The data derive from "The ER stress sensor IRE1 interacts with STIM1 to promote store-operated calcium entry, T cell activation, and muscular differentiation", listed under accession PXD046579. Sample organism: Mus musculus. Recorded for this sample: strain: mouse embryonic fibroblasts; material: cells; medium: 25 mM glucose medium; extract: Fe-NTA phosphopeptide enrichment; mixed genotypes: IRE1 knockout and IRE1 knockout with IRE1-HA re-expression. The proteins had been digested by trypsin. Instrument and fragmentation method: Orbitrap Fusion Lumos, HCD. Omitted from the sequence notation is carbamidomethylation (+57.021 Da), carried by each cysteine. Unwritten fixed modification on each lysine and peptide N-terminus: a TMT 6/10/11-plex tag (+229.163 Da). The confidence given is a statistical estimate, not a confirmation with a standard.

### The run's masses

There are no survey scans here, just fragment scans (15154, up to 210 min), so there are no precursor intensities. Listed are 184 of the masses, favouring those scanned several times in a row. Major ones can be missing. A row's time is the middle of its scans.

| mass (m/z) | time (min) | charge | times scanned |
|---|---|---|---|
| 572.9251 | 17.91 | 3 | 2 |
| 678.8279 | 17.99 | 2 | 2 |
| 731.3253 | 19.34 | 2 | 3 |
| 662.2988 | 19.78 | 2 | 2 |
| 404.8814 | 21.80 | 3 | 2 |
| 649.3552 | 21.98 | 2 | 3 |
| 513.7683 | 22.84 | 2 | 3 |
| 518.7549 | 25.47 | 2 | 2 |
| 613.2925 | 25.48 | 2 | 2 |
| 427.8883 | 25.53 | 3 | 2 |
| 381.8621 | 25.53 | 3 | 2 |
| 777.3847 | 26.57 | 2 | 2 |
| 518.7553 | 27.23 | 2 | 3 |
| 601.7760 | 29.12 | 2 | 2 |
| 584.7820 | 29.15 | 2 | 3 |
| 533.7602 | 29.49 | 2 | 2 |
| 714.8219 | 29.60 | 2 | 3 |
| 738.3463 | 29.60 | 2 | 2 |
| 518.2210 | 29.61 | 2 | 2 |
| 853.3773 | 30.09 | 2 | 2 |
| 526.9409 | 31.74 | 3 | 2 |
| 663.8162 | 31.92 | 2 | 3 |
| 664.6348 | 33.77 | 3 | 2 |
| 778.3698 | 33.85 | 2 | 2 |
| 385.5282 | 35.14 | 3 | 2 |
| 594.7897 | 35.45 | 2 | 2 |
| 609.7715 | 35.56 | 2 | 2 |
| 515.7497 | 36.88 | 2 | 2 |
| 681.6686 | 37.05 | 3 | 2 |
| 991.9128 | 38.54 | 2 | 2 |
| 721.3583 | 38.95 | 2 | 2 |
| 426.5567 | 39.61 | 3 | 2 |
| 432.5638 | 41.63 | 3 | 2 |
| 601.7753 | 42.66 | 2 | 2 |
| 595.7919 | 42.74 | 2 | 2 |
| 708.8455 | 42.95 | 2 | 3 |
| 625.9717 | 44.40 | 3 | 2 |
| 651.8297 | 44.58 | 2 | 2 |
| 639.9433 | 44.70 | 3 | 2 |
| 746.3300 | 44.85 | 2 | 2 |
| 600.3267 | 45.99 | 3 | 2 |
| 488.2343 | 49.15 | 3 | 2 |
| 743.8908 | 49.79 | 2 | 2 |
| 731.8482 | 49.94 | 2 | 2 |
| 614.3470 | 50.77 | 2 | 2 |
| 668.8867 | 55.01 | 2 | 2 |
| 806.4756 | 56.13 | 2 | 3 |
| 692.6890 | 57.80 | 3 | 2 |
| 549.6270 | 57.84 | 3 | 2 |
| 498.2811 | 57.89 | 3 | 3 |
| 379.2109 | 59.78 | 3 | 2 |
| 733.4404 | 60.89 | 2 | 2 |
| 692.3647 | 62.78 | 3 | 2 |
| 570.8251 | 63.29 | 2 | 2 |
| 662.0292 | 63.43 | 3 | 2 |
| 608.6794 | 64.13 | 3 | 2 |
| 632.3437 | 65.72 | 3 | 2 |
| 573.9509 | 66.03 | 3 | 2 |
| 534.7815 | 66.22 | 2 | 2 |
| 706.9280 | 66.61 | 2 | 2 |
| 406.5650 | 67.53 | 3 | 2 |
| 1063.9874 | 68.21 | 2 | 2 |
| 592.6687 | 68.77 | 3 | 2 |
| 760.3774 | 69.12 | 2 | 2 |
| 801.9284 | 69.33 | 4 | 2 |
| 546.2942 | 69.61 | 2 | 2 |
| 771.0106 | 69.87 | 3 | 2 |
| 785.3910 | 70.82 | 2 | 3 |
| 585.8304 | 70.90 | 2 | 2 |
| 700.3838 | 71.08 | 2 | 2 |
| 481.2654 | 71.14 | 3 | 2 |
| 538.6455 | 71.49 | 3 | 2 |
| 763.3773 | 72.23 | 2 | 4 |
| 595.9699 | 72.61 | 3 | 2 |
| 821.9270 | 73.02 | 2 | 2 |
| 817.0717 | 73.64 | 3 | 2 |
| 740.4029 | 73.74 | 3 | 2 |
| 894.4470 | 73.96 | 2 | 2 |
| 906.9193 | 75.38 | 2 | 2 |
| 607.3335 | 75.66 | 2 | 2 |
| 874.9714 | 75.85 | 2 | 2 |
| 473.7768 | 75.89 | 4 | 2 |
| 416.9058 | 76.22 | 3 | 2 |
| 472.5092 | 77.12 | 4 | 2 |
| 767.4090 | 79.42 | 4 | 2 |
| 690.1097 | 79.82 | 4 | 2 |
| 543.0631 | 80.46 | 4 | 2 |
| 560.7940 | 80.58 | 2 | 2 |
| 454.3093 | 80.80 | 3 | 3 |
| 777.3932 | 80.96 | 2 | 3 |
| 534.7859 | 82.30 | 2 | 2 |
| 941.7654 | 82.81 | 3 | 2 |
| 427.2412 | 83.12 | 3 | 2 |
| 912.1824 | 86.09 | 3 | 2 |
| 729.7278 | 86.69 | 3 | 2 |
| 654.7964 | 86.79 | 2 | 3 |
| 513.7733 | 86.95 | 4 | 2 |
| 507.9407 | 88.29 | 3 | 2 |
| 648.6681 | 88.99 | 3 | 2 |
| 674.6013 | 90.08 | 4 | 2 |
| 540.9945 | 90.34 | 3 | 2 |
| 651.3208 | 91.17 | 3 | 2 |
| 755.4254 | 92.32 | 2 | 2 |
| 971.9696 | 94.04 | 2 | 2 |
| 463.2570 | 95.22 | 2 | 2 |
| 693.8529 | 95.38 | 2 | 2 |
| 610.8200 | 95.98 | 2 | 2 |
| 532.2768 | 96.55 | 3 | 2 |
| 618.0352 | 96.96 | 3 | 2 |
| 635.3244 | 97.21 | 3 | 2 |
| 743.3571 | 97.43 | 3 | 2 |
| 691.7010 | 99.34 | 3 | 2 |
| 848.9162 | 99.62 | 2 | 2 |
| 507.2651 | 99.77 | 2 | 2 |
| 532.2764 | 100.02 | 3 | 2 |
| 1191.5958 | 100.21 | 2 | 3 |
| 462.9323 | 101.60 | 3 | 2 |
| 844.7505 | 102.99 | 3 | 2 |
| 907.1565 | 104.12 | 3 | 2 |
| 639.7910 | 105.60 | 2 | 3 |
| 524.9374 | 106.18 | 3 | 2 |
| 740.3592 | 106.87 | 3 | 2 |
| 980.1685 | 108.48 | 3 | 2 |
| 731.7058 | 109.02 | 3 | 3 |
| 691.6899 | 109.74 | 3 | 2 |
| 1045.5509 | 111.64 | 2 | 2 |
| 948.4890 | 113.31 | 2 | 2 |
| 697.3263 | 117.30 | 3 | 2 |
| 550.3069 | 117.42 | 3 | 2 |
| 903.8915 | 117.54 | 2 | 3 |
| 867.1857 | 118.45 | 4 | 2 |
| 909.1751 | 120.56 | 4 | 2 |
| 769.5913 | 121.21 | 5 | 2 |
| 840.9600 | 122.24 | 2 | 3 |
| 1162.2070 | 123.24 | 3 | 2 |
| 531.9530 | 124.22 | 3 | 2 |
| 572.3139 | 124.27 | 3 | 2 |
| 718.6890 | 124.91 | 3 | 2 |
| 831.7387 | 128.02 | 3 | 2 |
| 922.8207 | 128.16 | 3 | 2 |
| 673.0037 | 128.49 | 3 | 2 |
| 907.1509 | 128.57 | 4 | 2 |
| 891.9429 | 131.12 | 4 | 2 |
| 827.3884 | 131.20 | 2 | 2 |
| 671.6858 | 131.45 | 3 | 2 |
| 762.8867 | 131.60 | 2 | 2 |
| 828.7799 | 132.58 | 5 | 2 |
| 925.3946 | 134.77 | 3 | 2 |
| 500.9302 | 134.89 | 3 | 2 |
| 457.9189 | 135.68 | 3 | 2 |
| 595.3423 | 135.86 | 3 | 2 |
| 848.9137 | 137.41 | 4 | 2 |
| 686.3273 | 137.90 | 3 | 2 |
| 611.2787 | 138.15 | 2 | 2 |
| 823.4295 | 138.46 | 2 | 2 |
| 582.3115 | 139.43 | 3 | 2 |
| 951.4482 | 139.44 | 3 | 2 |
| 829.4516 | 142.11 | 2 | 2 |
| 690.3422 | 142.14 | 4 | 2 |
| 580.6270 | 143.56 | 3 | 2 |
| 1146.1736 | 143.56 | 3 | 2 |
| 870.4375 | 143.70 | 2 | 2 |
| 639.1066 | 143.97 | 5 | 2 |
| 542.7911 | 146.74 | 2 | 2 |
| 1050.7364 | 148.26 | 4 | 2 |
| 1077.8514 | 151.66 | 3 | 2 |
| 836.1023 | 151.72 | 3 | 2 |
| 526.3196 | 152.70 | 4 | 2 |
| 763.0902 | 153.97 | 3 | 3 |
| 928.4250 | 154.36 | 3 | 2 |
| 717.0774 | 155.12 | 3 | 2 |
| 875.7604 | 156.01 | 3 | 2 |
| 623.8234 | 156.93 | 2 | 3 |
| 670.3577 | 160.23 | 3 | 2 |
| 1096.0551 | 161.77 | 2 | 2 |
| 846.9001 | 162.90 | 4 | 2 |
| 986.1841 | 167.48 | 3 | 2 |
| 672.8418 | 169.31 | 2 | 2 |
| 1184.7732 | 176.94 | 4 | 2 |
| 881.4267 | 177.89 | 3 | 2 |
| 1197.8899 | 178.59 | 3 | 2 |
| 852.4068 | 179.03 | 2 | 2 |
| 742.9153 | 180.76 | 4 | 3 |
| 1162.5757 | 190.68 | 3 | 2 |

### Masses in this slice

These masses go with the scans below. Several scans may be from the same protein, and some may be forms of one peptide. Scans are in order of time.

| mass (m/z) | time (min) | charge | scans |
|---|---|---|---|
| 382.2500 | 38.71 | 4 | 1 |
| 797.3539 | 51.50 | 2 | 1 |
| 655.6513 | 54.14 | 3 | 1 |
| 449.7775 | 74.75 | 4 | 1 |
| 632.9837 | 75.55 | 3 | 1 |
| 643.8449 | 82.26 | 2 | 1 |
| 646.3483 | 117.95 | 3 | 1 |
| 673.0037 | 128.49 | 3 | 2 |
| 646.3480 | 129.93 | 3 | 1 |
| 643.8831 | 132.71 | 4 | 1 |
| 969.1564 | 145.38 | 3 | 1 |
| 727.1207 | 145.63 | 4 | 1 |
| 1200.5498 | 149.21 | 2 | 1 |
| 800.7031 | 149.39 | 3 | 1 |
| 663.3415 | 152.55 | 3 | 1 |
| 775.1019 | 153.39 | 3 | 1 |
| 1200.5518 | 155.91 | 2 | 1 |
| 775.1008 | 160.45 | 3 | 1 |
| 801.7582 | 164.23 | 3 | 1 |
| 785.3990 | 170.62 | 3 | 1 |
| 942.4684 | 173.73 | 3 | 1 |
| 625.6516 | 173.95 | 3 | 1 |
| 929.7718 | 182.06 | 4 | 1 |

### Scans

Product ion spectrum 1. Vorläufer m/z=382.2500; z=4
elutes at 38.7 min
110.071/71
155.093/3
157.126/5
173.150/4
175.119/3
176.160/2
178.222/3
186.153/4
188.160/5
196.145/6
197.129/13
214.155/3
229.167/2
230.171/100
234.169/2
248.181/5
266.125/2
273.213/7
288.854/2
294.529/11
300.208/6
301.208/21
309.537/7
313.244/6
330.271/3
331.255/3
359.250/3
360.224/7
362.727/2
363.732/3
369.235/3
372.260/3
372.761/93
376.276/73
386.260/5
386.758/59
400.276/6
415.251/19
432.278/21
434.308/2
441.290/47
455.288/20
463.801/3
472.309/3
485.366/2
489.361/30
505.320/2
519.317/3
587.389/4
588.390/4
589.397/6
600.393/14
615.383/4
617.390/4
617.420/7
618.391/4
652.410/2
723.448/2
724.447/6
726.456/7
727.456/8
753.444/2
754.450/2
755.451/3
Best match: ANKHQIK
Posterior probability: 0.99
Other candidates: nothing close
Protein: Large ribosomal subunit protein uL23 (Rpl23a, P62751)
Peaks accounted for:
110.071: imm. H
230.171: tag ion
266.125: int(HQ)
273.213: a1+
301.208: b1+
359.250: y1-NH3+
376.276: y1+
386.758: b3++
415.251: b2+
455.288: b4++
472.309: int(NK)
489.361: y2+
519.317: b5++
600.393: y3-NH3+
617.420: y3+

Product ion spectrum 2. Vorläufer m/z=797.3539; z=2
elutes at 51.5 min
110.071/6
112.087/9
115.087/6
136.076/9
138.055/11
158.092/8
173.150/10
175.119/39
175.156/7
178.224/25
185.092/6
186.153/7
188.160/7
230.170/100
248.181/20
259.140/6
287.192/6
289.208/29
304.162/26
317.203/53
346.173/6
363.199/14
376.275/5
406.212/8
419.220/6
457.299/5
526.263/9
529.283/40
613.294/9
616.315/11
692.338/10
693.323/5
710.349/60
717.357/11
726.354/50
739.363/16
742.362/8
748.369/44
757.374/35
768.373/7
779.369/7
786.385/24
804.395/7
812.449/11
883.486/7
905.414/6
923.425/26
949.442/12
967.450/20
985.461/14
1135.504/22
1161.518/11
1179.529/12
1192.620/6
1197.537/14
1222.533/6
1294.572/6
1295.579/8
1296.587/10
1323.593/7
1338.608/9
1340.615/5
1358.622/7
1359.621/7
Best match: SPDSTS(ph)PSYSTR
Posterior probability: 0.98
Other candidates: nothing close
Protein: Trafficking protein particle complex subunit 12 (Trappc12, Q8K2L8)
Peaks accounted for:
112.087: imm. R-NH3
136.076: imm. Y
158.092: y1-NH3+
175.119: y1+
185.092: int(PS)
230.170: tag ion
259.140: y2-NH3+
289.208: a1+
317.203: b1+
346.173: y3-NH3+
363.199: y3+
526.263: y4+
529.283: b3+
613.294: y5+
616.315: b4+
692.338: y6-H2O+
693.323: y6-NH3+
710.349: y6+
717.357: b5+
748.369: precursor-H3PO4++
779.369: y7-H3PO4+
786.385: b6-H3PO4+
967.450: y9-H3PO4+
1179.529: y11-H3PO4+

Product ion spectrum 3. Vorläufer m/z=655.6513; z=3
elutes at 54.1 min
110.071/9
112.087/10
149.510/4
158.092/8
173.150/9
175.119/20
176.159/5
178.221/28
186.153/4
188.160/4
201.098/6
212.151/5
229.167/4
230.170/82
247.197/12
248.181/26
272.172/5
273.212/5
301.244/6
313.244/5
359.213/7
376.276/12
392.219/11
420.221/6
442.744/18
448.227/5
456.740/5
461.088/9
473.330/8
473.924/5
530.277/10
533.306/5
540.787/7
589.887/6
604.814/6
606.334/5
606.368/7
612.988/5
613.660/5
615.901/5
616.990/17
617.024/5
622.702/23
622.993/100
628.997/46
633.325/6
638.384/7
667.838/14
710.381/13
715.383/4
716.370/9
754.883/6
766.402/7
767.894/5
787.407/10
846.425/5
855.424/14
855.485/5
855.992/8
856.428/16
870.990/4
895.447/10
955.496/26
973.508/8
Best match: ENGPREPAAGGS(ph)LSGTR
Posterior probability: 0.99
Other candidates: nothing close
Protein: TBC1 domain family member 10A (Tbc1d10a, P58802)
Peaks accounted for:
112.087: imm. R-NH3
158.092: y1-NH3+
175.119: y1+
230.170: tag ion
359.213: b1+
392.219: b5++
420.221: y4+
448.227: b6-NH3++
456.740: b6++
530.277: b3+
533.306: y5+
540.787: b8++
604.814: b10++
622.993: precursor-H3PO4+++
633.325: b11++
667.838: b12-H3PO4++
716.370: y8-H3PO4+
754.883: y16-H3PO4++
766.402: b5-NH3+
767.894: b14-H3PO4++
787.407: y9-H3PO4+
895.447: b6-NH3+
955.496: y11-H3PO4+

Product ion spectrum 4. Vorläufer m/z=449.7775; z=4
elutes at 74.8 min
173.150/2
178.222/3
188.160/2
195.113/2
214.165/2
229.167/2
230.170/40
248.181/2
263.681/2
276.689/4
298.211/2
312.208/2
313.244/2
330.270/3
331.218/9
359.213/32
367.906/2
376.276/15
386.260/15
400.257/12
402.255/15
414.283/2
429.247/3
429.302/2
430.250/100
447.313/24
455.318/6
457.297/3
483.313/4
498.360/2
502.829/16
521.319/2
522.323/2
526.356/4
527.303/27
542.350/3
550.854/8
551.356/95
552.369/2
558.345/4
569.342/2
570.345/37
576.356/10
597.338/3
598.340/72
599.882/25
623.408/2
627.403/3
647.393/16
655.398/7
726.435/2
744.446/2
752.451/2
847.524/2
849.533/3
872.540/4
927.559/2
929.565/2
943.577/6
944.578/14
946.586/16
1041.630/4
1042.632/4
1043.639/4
Best match: EAPAPPKAEAK
Posterior probability: 0.99
Other candidates: nothing close
Protein: Large ribosomal subunit protein uL23 (Rpl23a, P62751)
Peaks accounted for:
195.113: int(PP)
230.170: tag ion
331.218: a1+
359.213: b1+
367.906: y6+++
376.276: y1+
400.257: y7+++
402.255: a2+
429.302: y2-H2O+
430.250: b2+
447.313: y2+
455.318: int(PK)
502.829: y5++
526.356: int(PKA)
527.303: b3+
542.350: y6-H2O++
551.356: y6++
552.369: int(PPK)
558.345: y3-H2O+
570.345: a4+
576.356: y3+
598.340: b4+
599.882: y7++
623.408: int(APPK)
647.393: y4+
655.398: int(PKAE)
726.435: int(PKAEA)
752.451: int(PPKAE)

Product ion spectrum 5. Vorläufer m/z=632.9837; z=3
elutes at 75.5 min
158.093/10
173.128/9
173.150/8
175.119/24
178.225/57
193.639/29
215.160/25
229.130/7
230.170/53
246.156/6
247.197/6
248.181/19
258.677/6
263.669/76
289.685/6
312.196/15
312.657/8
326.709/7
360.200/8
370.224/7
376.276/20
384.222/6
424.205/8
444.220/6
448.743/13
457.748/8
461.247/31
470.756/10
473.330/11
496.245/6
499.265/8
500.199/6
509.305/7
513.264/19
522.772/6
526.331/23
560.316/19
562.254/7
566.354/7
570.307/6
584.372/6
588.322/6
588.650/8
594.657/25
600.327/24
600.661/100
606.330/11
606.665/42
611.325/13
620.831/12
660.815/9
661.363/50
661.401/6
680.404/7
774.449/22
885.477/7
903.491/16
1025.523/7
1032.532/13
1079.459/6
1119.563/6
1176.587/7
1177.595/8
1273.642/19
Best match: RAS(ph)PGSEELTVTNAR
Posterior probability: 0.99
Other candidates: nothing close
Protein: Kinesin-like protein KIFC1 (Kifc1, Q9QWT9)
Peaks accounted for:
158.093: y1-NH3+
175.119: y1+
193.639: b1++
229.130: y2-NH3+
230.170: tag ion
246.156: y2+
263.669: b3-H3PO4++
312.196: b4-H3PO4++
312.657: b3++
360.200: y3+
384.222: b6-H3PO4++
424.205: b6-H2O++
444.220: y4-NH3+
448.743: b7-H3PO4++
461.247: y4+
500.199: int(PGSEE)
513.264: b8-H3PO4++
526.331: b3-H3PO4+
560.316: y5+
562.254: b8++
600.327: precursor-H3PO4+++
661.363: y6+
680.404: b5-H3PO4+
774.449: y7+
885.477: y8-H2O+
903.491: y8+
1025.523: b8-H3PO4+
1032.532: y9+
1119.563: y10+
1176.587: y11+
1177.595: y11+ M+1
1273.642: y12+

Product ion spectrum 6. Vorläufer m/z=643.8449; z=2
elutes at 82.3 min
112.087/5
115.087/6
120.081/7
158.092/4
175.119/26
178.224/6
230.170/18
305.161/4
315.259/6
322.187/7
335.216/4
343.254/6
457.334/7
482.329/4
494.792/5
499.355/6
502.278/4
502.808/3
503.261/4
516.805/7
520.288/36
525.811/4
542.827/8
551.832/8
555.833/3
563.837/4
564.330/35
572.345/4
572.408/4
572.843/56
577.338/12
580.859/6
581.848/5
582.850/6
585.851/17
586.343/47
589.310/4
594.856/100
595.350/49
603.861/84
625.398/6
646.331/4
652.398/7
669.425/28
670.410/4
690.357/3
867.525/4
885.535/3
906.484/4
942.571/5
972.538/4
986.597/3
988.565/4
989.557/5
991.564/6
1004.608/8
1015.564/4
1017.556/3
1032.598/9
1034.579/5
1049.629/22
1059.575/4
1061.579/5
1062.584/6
Best match: IRTS(ph)PTFR
Posterior probability: 0.99
Other candidates: nothing close
Protein: Large ribosomal subunit protein uL23 (Rpl23a, P62751)
Peaks accounted for:
112.087: imm. R-NH3
120.081: imm. F
158.092: y1-NH3+
175.119: y1+
230.170: tag ion
305.161: y2-NH3+
315.259: a1+
322.187: y2+
335.216: b4-H3PO4++
343.254: b1+
482.329: b2-NH3+
499.355: b2+
502.278: y4-H2O+
503.261: y4-NH3+
520.288: y4+
572.408: a3+
589.310: y5-H3PO4+
594.856: precursor-H3PO4++
669.425: b4-H3PO4+
690.357: y6-H3PO4+
867.525: b6-H3PO4+

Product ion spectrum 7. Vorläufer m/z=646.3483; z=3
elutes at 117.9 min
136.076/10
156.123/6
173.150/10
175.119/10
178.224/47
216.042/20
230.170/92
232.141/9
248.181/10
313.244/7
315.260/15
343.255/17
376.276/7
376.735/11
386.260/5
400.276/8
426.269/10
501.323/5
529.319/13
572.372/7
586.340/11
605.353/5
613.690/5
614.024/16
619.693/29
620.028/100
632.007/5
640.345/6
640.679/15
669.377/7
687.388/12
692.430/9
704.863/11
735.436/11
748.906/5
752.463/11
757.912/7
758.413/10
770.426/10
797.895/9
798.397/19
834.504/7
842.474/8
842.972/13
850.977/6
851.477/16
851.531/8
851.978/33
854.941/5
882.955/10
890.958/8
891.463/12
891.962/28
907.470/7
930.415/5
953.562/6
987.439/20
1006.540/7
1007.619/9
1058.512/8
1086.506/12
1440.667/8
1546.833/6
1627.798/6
Best match: IGEGTY(ph)GVVYKGR
Posterior probability: 0.98
Other candidates: nothing close
Protein: Cyclin-dependent kinase 1 (Cdk1, P11440)
Peaks accounted for:
136.076: imm. Y
175.119: y1+
216.042: imm. Y(ph)
230.170: tag ion
232.141: y2+
315.260: a1+
343.255: b1+
376.735: y4++
400.276: b2+
426.269: y5++
501.323: a3+
529.319: b3+
572.372: y3-NH3+
586.340: b4+
613.690: precursor-H3PO4+++
640.345: precursor-H2O+++
640.679: precursor-NH3+++
669.377: b5-H2O+
687.388: b5+
704.863: y10++
735.436: y4-NH3+
752.463: y4+
797.895: y12++
834.504: y5-NH3+
851.531: y5+
930.415: b6+
987.439: b7+
1007.619: y7+
1058.512: a8+
1086.506: b8+

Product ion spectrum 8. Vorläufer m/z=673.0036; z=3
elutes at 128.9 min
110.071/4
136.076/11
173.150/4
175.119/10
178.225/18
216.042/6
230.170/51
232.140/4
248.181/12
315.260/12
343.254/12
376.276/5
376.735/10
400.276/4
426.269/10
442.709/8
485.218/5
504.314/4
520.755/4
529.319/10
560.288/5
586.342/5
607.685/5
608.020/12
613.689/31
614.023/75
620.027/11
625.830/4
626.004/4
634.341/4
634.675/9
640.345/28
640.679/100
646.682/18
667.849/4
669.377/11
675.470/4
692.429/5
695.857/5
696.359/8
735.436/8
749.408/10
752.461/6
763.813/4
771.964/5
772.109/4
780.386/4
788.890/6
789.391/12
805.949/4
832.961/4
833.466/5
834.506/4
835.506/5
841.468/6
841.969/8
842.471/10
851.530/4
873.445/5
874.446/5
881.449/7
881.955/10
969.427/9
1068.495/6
Compared with scan 7, the neutral mass is about 79.97 Da heavier. The peaks in common include scan 7's b3+, b4+, y1+, y2+, y4+, y4++, y5+ and y5++.
Best match: IGEGT(ph)Y(ph)GVVYKGR
Posterior probability: 0.99
Other candidates: nothing close
Protein: Cyclin-dependent kinase 1 (Cdk1, P11440)
Peaks accounted for:
136.076: imm. Y
175.119: y1+
216.042: imm. Y(ph)
230.170: tag ion
232.140: y2+
315.260: a1+
343.254: b1+
376.735: y4++
400.276: b2+
426.269: y5++
504.314: y7++
529.319: b3+
586.342: b4+
625.830: y8++
640.345: precursor-H3PO4+++
669.377: b5-H3PO4+
695.857: y10-H3PO4++
696.359: y10-H3PO4++ M+1
735.436: y4-NH3+
752.461: y4+
788.890: y12-H3PO4++
789.391: y12-H3PO4++ M+1
834.506: y5-NH3+
835.506: y5-NH3+ M+1
851.530: y5+
969.427: b7-H3PO4+
1068.495: b8-H3PO4+

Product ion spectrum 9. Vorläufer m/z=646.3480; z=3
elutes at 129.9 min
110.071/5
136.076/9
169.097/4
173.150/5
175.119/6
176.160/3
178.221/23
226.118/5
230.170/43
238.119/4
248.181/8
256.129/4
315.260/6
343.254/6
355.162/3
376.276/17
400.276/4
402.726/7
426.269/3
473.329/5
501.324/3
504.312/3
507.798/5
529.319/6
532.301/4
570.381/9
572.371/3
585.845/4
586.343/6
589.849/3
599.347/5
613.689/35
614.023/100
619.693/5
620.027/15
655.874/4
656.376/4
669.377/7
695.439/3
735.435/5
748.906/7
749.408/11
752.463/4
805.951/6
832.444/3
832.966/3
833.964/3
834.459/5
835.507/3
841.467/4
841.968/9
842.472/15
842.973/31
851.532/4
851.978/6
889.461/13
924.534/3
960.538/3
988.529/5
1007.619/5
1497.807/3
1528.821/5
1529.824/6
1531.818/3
Same precursor as scan 7, but 12 min later. A modification may sit on another residue here, which would move the fragments between the two sites. Recurring here: scan 7's b2+, b3+, b4+, y1+, y4+, y5+, y5++ and y7+.
Best match: IGEGT(ph)YGVVYKGR
Posterior probability: 0.99
Other candidates: nothing close
Protein: Cyclin-dependent kinase 1 (Cdk1, P11440)
Peaks accounted for:
136.076: imm. Y
175.119: y1+
230.170: tag ion
315.260: a1+
343.254: b1+
400.276: b2+
426.269: y5++
501.324: a3+
504.312: y7++
529.319: b3+
572.371: y3-NH3+
585.845: y8++
586.343: b4+
613.689: precursor-H3PO4+++
655.874: y10-H3PO4++
656.376: y10-H3PO4++ M+1
669.377: b5-H3PO4+
735.435: y4-NH3+
748.906: y12-H3PO4++
749.408: y12-H3PO4++ M+1
752.463: y4+
832.444: b6-H3PO4+
851.532: y5+
889.461: b7-H3PO4+
988.529: b8-H3PO4+
1007.619: y7+

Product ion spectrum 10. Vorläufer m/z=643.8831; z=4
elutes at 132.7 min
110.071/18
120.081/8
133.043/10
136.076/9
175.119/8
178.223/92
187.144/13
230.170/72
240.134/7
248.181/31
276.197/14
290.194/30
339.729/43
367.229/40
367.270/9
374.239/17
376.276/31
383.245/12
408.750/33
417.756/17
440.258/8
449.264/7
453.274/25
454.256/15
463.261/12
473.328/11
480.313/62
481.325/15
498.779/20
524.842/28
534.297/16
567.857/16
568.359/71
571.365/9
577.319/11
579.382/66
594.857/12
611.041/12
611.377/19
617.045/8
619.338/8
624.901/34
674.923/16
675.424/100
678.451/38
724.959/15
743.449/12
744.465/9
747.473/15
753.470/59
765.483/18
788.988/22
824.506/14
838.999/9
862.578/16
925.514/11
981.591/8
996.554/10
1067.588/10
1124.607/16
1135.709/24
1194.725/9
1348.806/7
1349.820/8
Best match: HIVVSCAAGVTISSVEKK
Posterior probability: 0.99
Other candidates: nothing close
Protein: Pyrroline-5-carboxylate reductase 2 (Pycr2, Q922Q4)
Peaks accounted for:
110.071: imm. H
133.043: imm. C(cam)
230.170: tag ion
290.194: b3++
339.729: b4++
367.229: b1+
367.270: y2++
374.239: b5-H2O++
376.276: y1+
383.245: b5++
454.256: b6-H2O++
463.261: b6++
480.313: b2+
481.325: y4++
498.779: b7++
524.842: y5++
534.297: b8++
568.359: y6++
579.382: b3+
624.901: y7++
675.424: y8++
678.451: b4+
724.959: y9++
744.465: y10-H2O++
747.473: b5-H2O+
753.470: y10++
765.483: b5+
788.988: y11++
824.506: y12++
862.578: y3+
925.514: b6+
996.554: b7+
1067.588: b8+
1124.607: b9+
1135.709: y6+

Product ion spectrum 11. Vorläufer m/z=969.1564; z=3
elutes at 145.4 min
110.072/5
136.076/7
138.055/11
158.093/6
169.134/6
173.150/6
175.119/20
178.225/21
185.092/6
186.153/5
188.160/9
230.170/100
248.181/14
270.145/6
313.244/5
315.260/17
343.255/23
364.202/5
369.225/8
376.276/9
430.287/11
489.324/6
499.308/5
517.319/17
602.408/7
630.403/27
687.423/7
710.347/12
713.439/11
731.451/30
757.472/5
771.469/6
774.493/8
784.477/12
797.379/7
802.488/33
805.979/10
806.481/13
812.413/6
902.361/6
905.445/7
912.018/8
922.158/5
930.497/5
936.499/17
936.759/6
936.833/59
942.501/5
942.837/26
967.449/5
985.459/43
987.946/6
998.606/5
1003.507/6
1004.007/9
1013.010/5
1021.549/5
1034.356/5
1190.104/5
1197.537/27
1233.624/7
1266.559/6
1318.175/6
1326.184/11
Best match: LSSLTAPVGEKS(ph)PDSTSPSYSTR
Posterior probability: 0.99
Other candidates: nothing close
Protein: Trafficking protein particle complex subunit 12 (Trappc12, Q8K2L8)
Peaks accounted for:
136.076: imm. Y
158.093: y1-NH3+
175.119: y1+
185.092: int(SP)
230.170: tag ion
270.145: int(TAP)
315.260: a1+
343.255: b1+
430.287: b2+
489.324: a3+
499.308: b3-H2O+
517.319: b3+
602.408: a4+
630.403: b4+
710.347: y6+
713.439: b5-H2O+
731.451: b5+
771.469: b11++
774.493: a6+
784.477: b6-H2O+
797.379: y7+
802.488: b6+
805.979: b12-H3PO4++
806.481: b12-H3PO4++ M+1
812.413: y13-H3PO4++
905.445: y15-H3PO4++
912.018: b14-H3PO4++
936.499: precursor-H3PO4+++
967.449: y9-H2O+
985.459: y9+
998.606: b8+
1003.507: y17-H3PO4++
1004.007: y17-H3PO4++ M+1
1197.537: y11+
1266.559: y12-H3PO4+

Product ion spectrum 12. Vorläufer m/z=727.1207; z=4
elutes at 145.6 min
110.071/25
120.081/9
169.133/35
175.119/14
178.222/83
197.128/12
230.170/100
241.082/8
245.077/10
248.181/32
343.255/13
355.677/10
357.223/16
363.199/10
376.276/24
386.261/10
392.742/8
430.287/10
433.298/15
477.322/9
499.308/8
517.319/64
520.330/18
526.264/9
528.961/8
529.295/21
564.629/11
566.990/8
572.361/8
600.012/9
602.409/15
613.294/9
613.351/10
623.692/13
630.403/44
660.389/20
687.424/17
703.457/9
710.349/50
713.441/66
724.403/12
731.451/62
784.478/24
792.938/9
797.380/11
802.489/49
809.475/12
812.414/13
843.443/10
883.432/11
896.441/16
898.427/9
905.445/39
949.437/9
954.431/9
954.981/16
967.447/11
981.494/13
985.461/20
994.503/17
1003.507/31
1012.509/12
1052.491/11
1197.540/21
The same neutral mass as scan 11, in a different charge state and at about the same time. Recurring here: that scan's b4+, b5+, b6+, y1+, y6+, y7+, y9+ and y11+.
Best match: LSSLTAPVGEKS(ph)PDSTSPSYSTR
Posterior probability: 0.99
Other candidates: nothing close
Protein: Trafficking protein particle complex subunit 12 (Trappc12, Q8K2L8)
Peaks accounted for:
169.133: int(PV-CO)
175.119: y1+
197.128: int(PV)
230.170: tag ion
343.255: b1+
355.677: y6++
363.199: y3+
430.287: b2+
499.308: b3-H2O+
517.319: b3+
526.264: y4+
602.409: a4+
613.294: y5+
630.403: b4+
703.457: a5+
710.349: y6+
713.441: b5-H2O+
731.451: b5+
784.478: b6-H2O+
797.380: y7+
802.489: b6+
812.414: y13-H3PO4++
898.427: y8+
905.445: y15-H3PO4++
954.431: y15++
954.981: y16-H3PO4++
967.447: y9-H2O+
985.461: y9+
1003.507: y17-H3PO4++
1052.491: y17++
1197.540: y11+

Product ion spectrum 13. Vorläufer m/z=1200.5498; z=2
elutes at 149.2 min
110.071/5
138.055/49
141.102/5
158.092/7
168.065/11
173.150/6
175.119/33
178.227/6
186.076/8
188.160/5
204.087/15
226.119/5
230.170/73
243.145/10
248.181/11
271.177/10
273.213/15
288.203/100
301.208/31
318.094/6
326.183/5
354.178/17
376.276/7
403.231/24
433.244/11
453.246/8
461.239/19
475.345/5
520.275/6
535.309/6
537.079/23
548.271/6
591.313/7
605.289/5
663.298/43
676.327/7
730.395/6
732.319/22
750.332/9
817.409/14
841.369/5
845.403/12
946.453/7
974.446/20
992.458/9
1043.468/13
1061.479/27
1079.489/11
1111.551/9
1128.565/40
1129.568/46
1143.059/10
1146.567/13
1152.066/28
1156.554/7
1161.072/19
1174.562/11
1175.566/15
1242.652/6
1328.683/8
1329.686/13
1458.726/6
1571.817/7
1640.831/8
Best match: ACSDSLES(ph)IPAGQVASDDLR
Posterior probability: 0.65
Other candidates: ACSDS(ph)LESIPAGQVASDDLR, 0.30
Protein: Nischarin (Nisch, Q80TM9)
Peaks accounted for, taking the likeliest candidate:
158.092: y1-NH3+
175.119: y1+
226.119: int(PAG)
230.170: tag ion
271.177: y2-NH3+
273.213: a1+
288.203: y2+
301.208: b1+
318.094: int(SDD)
354.178: int(PAGQ)
403.231: y3+
433.244: a2+
453.246: int(PAGQV)
461.239: b2+
520.275: a3+
548.271: b3+
605.289: y5+
663.298: b4+
676.327: y6+
732.319: b5-H2O+
750.332: b5+
845.403: b6-H2O+
974.446: b7-H2O+
992.458: b7+
1061.479: b8-H3PO4+
1128.565: y11+
1129.568: y11+ M+1
1174.562: b9-H3PO4+
1175.566: b9-H3PO4+ M+1

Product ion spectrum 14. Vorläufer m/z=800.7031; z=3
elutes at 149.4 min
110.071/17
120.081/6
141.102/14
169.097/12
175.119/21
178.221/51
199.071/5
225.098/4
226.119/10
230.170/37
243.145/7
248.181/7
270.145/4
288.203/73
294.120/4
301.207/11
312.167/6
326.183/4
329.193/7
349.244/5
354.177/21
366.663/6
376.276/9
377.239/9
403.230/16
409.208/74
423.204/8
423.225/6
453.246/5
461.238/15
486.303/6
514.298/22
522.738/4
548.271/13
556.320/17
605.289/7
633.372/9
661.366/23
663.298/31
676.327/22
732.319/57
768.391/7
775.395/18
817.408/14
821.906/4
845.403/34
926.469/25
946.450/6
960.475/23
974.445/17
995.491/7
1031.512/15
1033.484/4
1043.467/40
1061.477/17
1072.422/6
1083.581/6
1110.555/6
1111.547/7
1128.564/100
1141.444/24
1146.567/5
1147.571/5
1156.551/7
Best match: ACSDS(ph)LESIPAGQVASDDLR
Posterior probability: 0.99
Other candidates: nothing close
Protein: Nischarin (Nisch, Q80TM9)
Peaks accounted for:
141.102: int(PA-CO)
169.097: int(PA)
175.119: y1+
226.119: int(PAG)
230.170: tag ion
288.203: y2+
301.207: b1+
354.177: int(PAGQ)
403.230: y3+
453.246: int(PAGQV)
461.238: b2+
548.271: b3+
605.289: y5+
663.298: b4+
676.327: y6+
732.319: b5-H3PO4+
775.395: y7+
845.403: b6-H3PO4+
960.475: y9+
974.445: b7-H3PO4+
1031.512: y10+
1061.477: b8-H3PO4+
1072.422: b7+
1110.555: y11-H2O+
1111.547: y11-NH3+
1128.564: y11+
1141.444: b8-H2O+

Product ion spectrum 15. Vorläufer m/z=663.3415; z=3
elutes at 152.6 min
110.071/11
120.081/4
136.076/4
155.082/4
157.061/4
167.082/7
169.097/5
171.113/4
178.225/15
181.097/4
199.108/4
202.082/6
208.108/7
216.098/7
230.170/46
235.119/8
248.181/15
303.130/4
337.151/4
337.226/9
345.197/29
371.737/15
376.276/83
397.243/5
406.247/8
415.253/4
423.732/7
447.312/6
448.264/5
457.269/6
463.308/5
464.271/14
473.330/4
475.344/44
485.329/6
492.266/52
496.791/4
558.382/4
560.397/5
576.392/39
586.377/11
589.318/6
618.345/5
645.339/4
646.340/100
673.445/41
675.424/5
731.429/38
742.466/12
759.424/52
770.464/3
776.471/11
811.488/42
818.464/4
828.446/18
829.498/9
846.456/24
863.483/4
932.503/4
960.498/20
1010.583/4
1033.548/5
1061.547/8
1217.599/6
Best match: DFPGISNTSS(ph)PTVK
Posterior probability: 0.98
Other candidates: nothing close
Protein: BLOC-2 complex member HPS5 (Hps5, P59438)
Peaks accounted for:
120.081: imm. F
155.082: int(PG)
171.113: int(GI)
181.097: int(PT-H2O)
199.108: int(PT)
202.082: int(SN)
216.098: int(NT)
230.170: tag ion
303.130: int(SNT)
337.226: y4++
345.197: b1+
371.737: y5-H3PO4++
376.276: y1+
415.253: y6-H3PO4++
464.271: a2+
475.344: y2+
492.266: b2+
558.382: y3-H2O+
576.392: y3+
589.318: b3+
618.345: a4+
646.340: b4+
673.445: y4+
731.429: a5+
742.466: y5-H3PO4+
759.424: b5+
818.464: a6+
828.446: b6-H2O+
829.498: y6-H3PO4+
846.456: b6+
932.503: a7+
960.498: b7+
1033.548: a8+
1061.547: b8+
1217.599: b10-H3PO4+

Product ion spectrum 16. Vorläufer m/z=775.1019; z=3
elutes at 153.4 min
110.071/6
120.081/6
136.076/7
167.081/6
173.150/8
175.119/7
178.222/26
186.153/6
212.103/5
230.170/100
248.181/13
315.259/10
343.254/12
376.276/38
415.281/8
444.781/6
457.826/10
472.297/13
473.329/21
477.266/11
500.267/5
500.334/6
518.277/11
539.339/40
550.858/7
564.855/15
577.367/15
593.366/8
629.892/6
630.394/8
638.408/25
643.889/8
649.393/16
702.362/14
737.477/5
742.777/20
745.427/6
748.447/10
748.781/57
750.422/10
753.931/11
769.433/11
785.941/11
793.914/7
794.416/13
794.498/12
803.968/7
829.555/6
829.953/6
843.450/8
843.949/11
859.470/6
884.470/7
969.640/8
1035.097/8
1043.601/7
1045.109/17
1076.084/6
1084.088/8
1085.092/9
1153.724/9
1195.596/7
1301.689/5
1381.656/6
Best match: IEKIGEGTY(ph)GVVYK
Posterior probability: 0.99
Other candidates: nothing close
Protein: Cyclin-dependent kinase 1 (Cdk1, P11440)
Peaks accounted for:
136.076: imm. Y
230.170: tag ion
315.259: a1+
343.254: b1+
376.276: y1+
415.281: b3++
472.297: b2+
500.334: b5++
539.339: y2+
564.855: b6++
593.366: b7++
638.408: y3+
643.889: b8++
737.477: y4+
769.433: precursor-NH3+++
793.914: b10++
794.416: b10++ M+1
794.498: y5+
829.555: b3+
843.450: b11++
843.949: b11++ M+1
884.470: b12-NH3++
1195.596: y8+
1381.656: y10+

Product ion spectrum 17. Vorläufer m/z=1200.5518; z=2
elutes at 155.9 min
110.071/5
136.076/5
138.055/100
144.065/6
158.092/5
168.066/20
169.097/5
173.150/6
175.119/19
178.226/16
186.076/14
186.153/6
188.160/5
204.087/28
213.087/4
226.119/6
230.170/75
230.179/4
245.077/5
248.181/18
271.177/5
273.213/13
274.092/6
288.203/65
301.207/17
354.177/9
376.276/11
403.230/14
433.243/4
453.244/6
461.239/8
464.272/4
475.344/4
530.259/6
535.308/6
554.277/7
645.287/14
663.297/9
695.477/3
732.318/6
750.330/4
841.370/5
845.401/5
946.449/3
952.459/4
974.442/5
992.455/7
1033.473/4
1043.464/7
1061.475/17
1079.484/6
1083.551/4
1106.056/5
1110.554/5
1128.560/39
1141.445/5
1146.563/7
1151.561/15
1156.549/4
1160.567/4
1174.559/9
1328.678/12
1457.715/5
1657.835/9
Same neutral mass as scan 14, at another charge, but 7 min later. A modification may sit on another residue here, which would move the fragments between the two sites. Recurring here: that scan's b1+, b2+, y1+, y2+, y3+ and y11+.
Best match: ACS(ph)DSLESIPAGQVASDDLR
Posterior probability: 0.75
Other candidates: ACSDS(ph)LESIPAGQVASDDLR, 0.20
Protein: Nischarin (Nisch, Q80TM9)
Peaks accounted for, taking the likeliest candidate:
158.092: y1-NH3+
175.119: y1+
226.119: int(PAG)
230.170: tag ion
271.177: y2-NH3+
273.213: a1+
288.203: y2+
301.207: b1+
354.177: int(PAGQ)
403.230: y3+
433.243: a2+
453.244: int(PAGQV)
461.239: b2+
530.259: b3-H3PO4+
645.287: b4-H3PO4+
732.318: b5-H3PO4+
845.401: b6-H3PO4+
974.442: b7-H3PO4+
1061.475: b8-H3PO4+
1110.554: y11-H2O+
1128.560: y11+
1141.445: b8-H2O+
1151.561: precursor-H3PO4++
1174.559: b9-H3PO4+
1328.678: y13+
1457.715: y14+
1657.835: y16+

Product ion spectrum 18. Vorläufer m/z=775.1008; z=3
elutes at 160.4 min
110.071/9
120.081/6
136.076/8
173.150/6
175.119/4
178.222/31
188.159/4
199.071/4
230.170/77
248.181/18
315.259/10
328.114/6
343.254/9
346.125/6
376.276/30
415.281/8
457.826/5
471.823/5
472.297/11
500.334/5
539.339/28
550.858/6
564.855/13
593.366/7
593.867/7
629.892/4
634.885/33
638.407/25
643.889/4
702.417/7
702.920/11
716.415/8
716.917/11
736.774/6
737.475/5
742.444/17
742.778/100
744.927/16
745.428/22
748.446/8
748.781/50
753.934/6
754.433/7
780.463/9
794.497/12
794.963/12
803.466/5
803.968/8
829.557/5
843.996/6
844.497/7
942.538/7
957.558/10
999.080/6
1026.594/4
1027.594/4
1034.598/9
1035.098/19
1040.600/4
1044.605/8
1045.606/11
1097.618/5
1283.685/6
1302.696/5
Same precursor as scan 16, but 7 min later. A modification may sit on another residue here, which would move the fragments between the two sites. The peaks in common include that scan's b5++, b6++, b7++, y1+, y2+, y3+, y4+ and y5+.
Best match: IEKIGEGT(ph)YGVVYK
Posterior probability: 0.99
Other candidates: nothing close
Protein: Cyclin-dependent kinase 1 (Cdk1, P11440)
Peaks accounted for:
136.076: imm. Y
230.170: tag ion
315.259: a1+
343.254: b1+
376.276: y1+
415.281: b3++
471.823: b4++
472.297: b2+
500.334: b5++
539.339: y2+
564.855: b6++
593.366: b7++
593.867: b7++ M+1
634.885: b8-H3PO4++
638.407: y3+
716.415: b9-H3PO4++
716.917: b9-H3PO4++ M+1
737.475: y4+
742.444: precursor-H3PO4+++
744.927: b10-H3PO4++
745.428: b10-H3PO4++ M+1
794.497: y5+
829.557: b3+
843.996: b12-H3PO4++
844.497: b12-H3PO4++ M+1
957.558: y6+
1040.600: y7-H3PO4+
1097.618: y8-H3PO4+
1283.685: y10-H3PO4+

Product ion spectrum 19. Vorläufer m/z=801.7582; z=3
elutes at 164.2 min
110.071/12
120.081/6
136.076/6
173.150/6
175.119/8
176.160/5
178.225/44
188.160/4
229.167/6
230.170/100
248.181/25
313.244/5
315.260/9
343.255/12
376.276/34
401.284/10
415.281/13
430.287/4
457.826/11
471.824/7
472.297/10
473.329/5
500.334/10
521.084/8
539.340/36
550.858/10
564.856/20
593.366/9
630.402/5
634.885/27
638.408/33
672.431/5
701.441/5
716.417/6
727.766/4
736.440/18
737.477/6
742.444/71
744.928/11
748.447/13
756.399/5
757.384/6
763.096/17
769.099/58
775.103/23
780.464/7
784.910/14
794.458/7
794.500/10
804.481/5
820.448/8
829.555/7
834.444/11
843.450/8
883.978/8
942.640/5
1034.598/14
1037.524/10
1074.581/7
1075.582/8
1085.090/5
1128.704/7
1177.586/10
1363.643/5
Compared with scan 16, this peptide measures about 79.97 Da heavier. Shared peaks include scan 16's b5++, b6++, b7++, y1+, y2+, y3+, y4+ and y5+.
Best match: IEKIGEGT(ph)Y(ph)GVVYK
Posterior probability: 0.99
Other candidates: nothing close
Protein: Cyclin-dependent kinase 1 (Cdk1, P11440)
Peaks accounted for:
136.076: imm. Y
230.170: tag ion
315.260: a1+
343.255: b1+
376.276: y1+
415.281: b3++
471.824: b4++
472.297: b2+
500.334: b5++
539.340: y2+
564.856: b6++
593.366: b7++
634.885: b8-H3PO4++
638.408: y3+
737.477: y4+
756.399: b9-H3PO4++
769.099: precursor-H3PO4+++
784.910: b10-H3PO4++
794.500: y5+
829.555: b3+
834.444: b11-H3PO4++
883.978: b12-H3PO4++
942.640: b4+
1037.524: y6+
1128.704: b6+
1177.586: y8-H3PO4+
1363.643: y10-H3PO4+

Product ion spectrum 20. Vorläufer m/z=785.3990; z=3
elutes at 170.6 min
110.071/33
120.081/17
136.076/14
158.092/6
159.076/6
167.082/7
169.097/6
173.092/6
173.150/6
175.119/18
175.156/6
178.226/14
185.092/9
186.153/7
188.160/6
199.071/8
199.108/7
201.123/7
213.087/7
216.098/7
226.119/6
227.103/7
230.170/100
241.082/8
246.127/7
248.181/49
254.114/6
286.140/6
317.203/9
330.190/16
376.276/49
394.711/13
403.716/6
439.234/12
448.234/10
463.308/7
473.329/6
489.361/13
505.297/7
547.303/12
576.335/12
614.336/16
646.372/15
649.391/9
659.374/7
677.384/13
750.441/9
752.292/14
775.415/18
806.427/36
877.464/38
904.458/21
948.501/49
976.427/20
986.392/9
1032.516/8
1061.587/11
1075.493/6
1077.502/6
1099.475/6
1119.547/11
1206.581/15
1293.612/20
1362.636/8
Best match: FQATEAALSSSQEEVVCLR
Posterior probability: 0.99
Other candidates: nothing close
Protein: Kinesin-like protein KIFC1 (Kifc1, Q9QWT9)
Peaks accounted for:
120.081: imm. F
158.092: y1-NH3+
175.119: y1+
230.170: tag ion
448.234: y3+
505.297: b2+
547.303: y4+
576.335: b3+
646.372: y5+
649.391: a4+
659.374: b4-H2O+
677.384: b4+
775.415: y6+
806.427: b5+
877.464: b6+
904.458: y7+
948.501: b7+
1032.516: y8+
1061.587: b8+
1119.547: y9+
1206.581: y10+
1293.612: y11+

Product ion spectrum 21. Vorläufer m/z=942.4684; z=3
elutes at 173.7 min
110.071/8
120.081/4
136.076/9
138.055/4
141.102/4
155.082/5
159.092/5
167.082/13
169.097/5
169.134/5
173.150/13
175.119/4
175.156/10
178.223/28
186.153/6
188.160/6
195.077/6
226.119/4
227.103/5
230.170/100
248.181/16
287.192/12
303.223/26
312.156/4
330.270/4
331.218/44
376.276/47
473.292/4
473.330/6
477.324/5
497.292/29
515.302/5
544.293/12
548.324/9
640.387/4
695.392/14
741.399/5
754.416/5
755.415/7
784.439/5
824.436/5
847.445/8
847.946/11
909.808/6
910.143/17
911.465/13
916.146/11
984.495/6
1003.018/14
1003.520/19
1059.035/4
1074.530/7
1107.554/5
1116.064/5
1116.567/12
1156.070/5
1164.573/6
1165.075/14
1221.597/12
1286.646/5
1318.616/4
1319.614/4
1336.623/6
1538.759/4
Best match: TPS(ph)PEPVDKDFYSEFGDK
Posterior probability: 0.99
Other candidates: nothing close
Protein: Nischarin (Nisch, Q80TM9)
Peaks accounted for:
120.081: imm. F
136.076: imm. Y
230.170: tag ion
303.223: a1+
312.156: int(PVD)
331.218: b1+
376.276: y1+
473.292: y2-H2O+
497.292: b3-H3PO4+
548.324: y3+
695.392: y4+
784.439: int(PVDKD)
824.436: y5+
847.445: y10++
847.946: y10++ M+1
909.808: precursor-H3PO4+++
910.143: precursor-H3PO4+++ M+1
911.465: y6+
1003.018: y13++
1003.520: y13++ M+1
1059.035: y14-NH3++
1074.530: y7+
1107.554: y15-NH3++
1116.064: y15++
1116.567: y15++ M+1
1221.597: y8+
1318.616: y9-H2O+
1319.614: y9-H2O+ M+1
1336.623: y9+

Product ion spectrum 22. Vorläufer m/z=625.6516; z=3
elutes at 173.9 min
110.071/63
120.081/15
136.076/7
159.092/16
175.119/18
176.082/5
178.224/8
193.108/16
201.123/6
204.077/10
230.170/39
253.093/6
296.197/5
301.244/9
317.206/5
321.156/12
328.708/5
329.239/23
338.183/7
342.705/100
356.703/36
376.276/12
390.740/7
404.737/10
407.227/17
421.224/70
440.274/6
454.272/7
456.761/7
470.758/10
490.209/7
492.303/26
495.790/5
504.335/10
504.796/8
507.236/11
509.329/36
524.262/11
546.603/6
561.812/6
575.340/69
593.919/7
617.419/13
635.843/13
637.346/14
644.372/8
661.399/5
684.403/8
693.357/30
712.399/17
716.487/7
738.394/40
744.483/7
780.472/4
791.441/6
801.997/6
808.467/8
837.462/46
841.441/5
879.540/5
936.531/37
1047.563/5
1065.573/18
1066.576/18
Best match: VYT(ph)HEVVTLWYR
Posterior probability: 0.99
Other candidates: nothing close
Protein: Cyclin-dependent kinase 1 (Cdk1, P11440)
Peaks accounted for:
110.071: imm. H
136.076: imm. Y
159.092: imm. W
175.119: y1+
201.123: int(VT)
230.170: tag ion
301.244: a1+
321.156: y2-NH3+
329.239: b1+
338.183: y2+
356.703: b4-H3PO4++
421.224: b5-H3PO4++
470.758: b6-H3PO4++
492.303: b2+
507.236: y3-NH3+
524.262: y3+
575.340: b3-H3PO4+
637.346: y4+
712.399: b4-H3PO4+
738.394: y5+
837.462: y6+
841.441: b5-H3PO4+
936.531: y7+
1047.563: y8-H2O+
1065.573: y8+
1066.576: y8+ M+1

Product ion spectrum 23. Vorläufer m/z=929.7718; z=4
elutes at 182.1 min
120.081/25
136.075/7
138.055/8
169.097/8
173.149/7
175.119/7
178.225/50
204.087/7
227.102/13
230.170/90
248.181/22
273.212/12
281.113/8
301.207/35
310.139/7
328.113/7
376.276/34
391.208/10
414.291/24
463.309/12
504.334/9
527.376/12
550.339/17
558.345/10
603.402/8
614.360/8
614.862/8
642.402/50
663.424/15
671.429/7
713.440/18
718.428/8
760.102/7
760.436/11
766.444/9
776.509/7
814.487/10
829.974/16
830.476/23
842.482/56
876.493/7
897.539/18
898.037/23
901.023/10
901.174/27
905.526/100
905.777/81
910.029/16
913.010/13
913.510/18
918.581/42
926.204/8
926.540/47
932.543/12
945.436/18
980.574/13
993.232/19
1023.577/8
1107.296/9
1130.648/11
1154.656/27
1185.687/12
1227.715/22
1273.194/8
Best match: AILDAEPGPRPALQPS(ph)PSIRLPPDAALLSSK
Posterior probability: 0.98
Other candidates: nothing close
Protein: TBC1 domain family member 10A (Tbc1d10a, P58802)
Peaks accounted for:
230.170: tag ion
273.212: a1+
301.207: b1+
310.139: int(PPD)
376.276: y1+
414.291: b2+
463.309: y2+
527.376: b3+
550.339: y3+
614.360: y10++
614.862: y10++ M+1
642.402: b4+
663.424: y4+
713.440: b5+
776.509: y5+
814.487: a6+
829.974: b14++
830.476: b14++ M+1
842.482: b6+
897.539: y15++
898.037: y15++ M+1
913.010: b16-H3PO4++
913.510: b16-H3PO4++ M+1
918.581: y7+
980.574: y17-H3PO4++
1227.715: y10+

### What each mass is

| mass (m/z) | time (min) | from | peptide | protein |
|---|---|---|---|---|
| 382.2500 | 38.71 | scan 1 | ANKHQIK | Rpl23a |
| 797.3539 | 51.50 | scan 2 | SPDSTS(ph)PSYSTR | Trappc12 |
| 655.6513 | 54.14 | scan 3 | ENGPREPAAGGS(ph)LSGTR | Tbc1d10a |
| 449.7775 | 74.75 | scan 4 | EAPAPPKAEAK | Rpl23a |
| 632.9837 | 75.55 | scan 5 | RAS(ph)PGSEELTVTNAR | Kifc1 |
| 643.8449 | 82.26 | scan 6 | IRTS(ph)PTFR | Rpl23a |
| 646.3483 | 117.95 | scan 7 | IGEGTY(ph)GVVYKGR | Cdk1 |
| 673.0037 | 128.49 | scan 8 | IGEGT(ph)Y(ph)GVVYKGR | Cdk1 |
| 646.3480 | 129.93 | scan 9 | IGEGT(ph)YGVVYKGR | Cdk1 |
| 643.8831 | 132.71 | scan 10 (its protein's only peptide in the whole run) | HIVVSCAAGVTISSVEKK | Pycr2 (rests on one peptide) |
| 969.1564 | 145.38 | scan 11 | LSSLTAPVGEKS(ph)PDSTSPSYSTR | Trappc12 |
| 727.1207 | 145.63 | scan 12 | LSSLTAPVGEKS(ph)PDSTSPSYSTR | Trappc12 |
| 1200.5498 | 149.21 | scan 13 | ACSDSLES(ph)IPAGQVASDDLR (site uncertain) | Nisch |
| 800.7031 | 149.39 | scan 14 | ACSDS(ph)LESIPAGQVASDDLR | Nisch |
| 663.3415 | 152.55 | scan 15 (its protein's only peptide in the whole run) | DFPGISNTSS(ph)PTVK | Hps5 (rests on one peptide) |
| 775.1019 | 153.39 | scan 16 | IEKIGEGTY(ph)GVVYK | Cdk1 |
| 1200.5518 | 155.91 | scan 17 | ACS(ph)DSLESIPAGQVASDDLR (site uncertain) | Nisch |
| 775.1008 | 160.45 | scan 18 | IEKIGEGT(ph)YGVVYK | Cdk1 |
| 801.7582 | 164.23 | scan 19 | IEKIGEGT(ph)Y(ph)GVVYK | Cdk1 |
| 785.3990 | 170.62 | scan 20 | FQATEAALSSSQEEVVCLR | Kifc1 |
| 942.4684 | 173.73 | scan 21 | TPS(ph)PEPVDKDFYSEFGDK | Nisch |
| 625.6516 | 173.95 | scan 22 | VYT(ph)HEVVTLWYR | Cdk1 |
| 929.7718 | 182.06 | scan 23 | AILDAEPGPRPALQPS(ph)PSIRLPPDAALLSSK | Tbc1d10a |

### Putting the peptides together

- Scans 1, 4 and 6: 3 peptides of Large ribosomal subunit protein uL23 (Rpl23a, P62751). These scans cover residues 8-18, 40-47 and 104-110 of its 156 residues.
- Scans 2, 11 and 12: 2 peptides of Trafficking protein particle complex subunit 12 (Trappc12, Q8K2L8). These scans cover residues 298-320 of its 797 residues.
- Scans 3 and 23: 2 peptides of TBC1 domain family member 10A (Tbc1d10a, P58802). These scans cover residues 7-23 and 392-422 of its 500 residues.
- Scans 5 and 20: 2 peptides of Kinesin-like protein KIFC1 (Kifc1, Q9QWT9). These scans cover residues 256-274 and 490-504 of its 674 residues.
- Scans 7, 8, 9, 16, 18, 19 and 22: 3 peptides of Cyclin-dependent kinase 1 (Cdk1, P11440). These scans cover residues 7-22 and 159-170 of its 297 residues.
- Scans 13, 14, 17 and 21: 2 peptides of Nischarin (Nisch, Q80TM9). These scans cover residues 541-560 and 1371-1388 of its 1593 residues.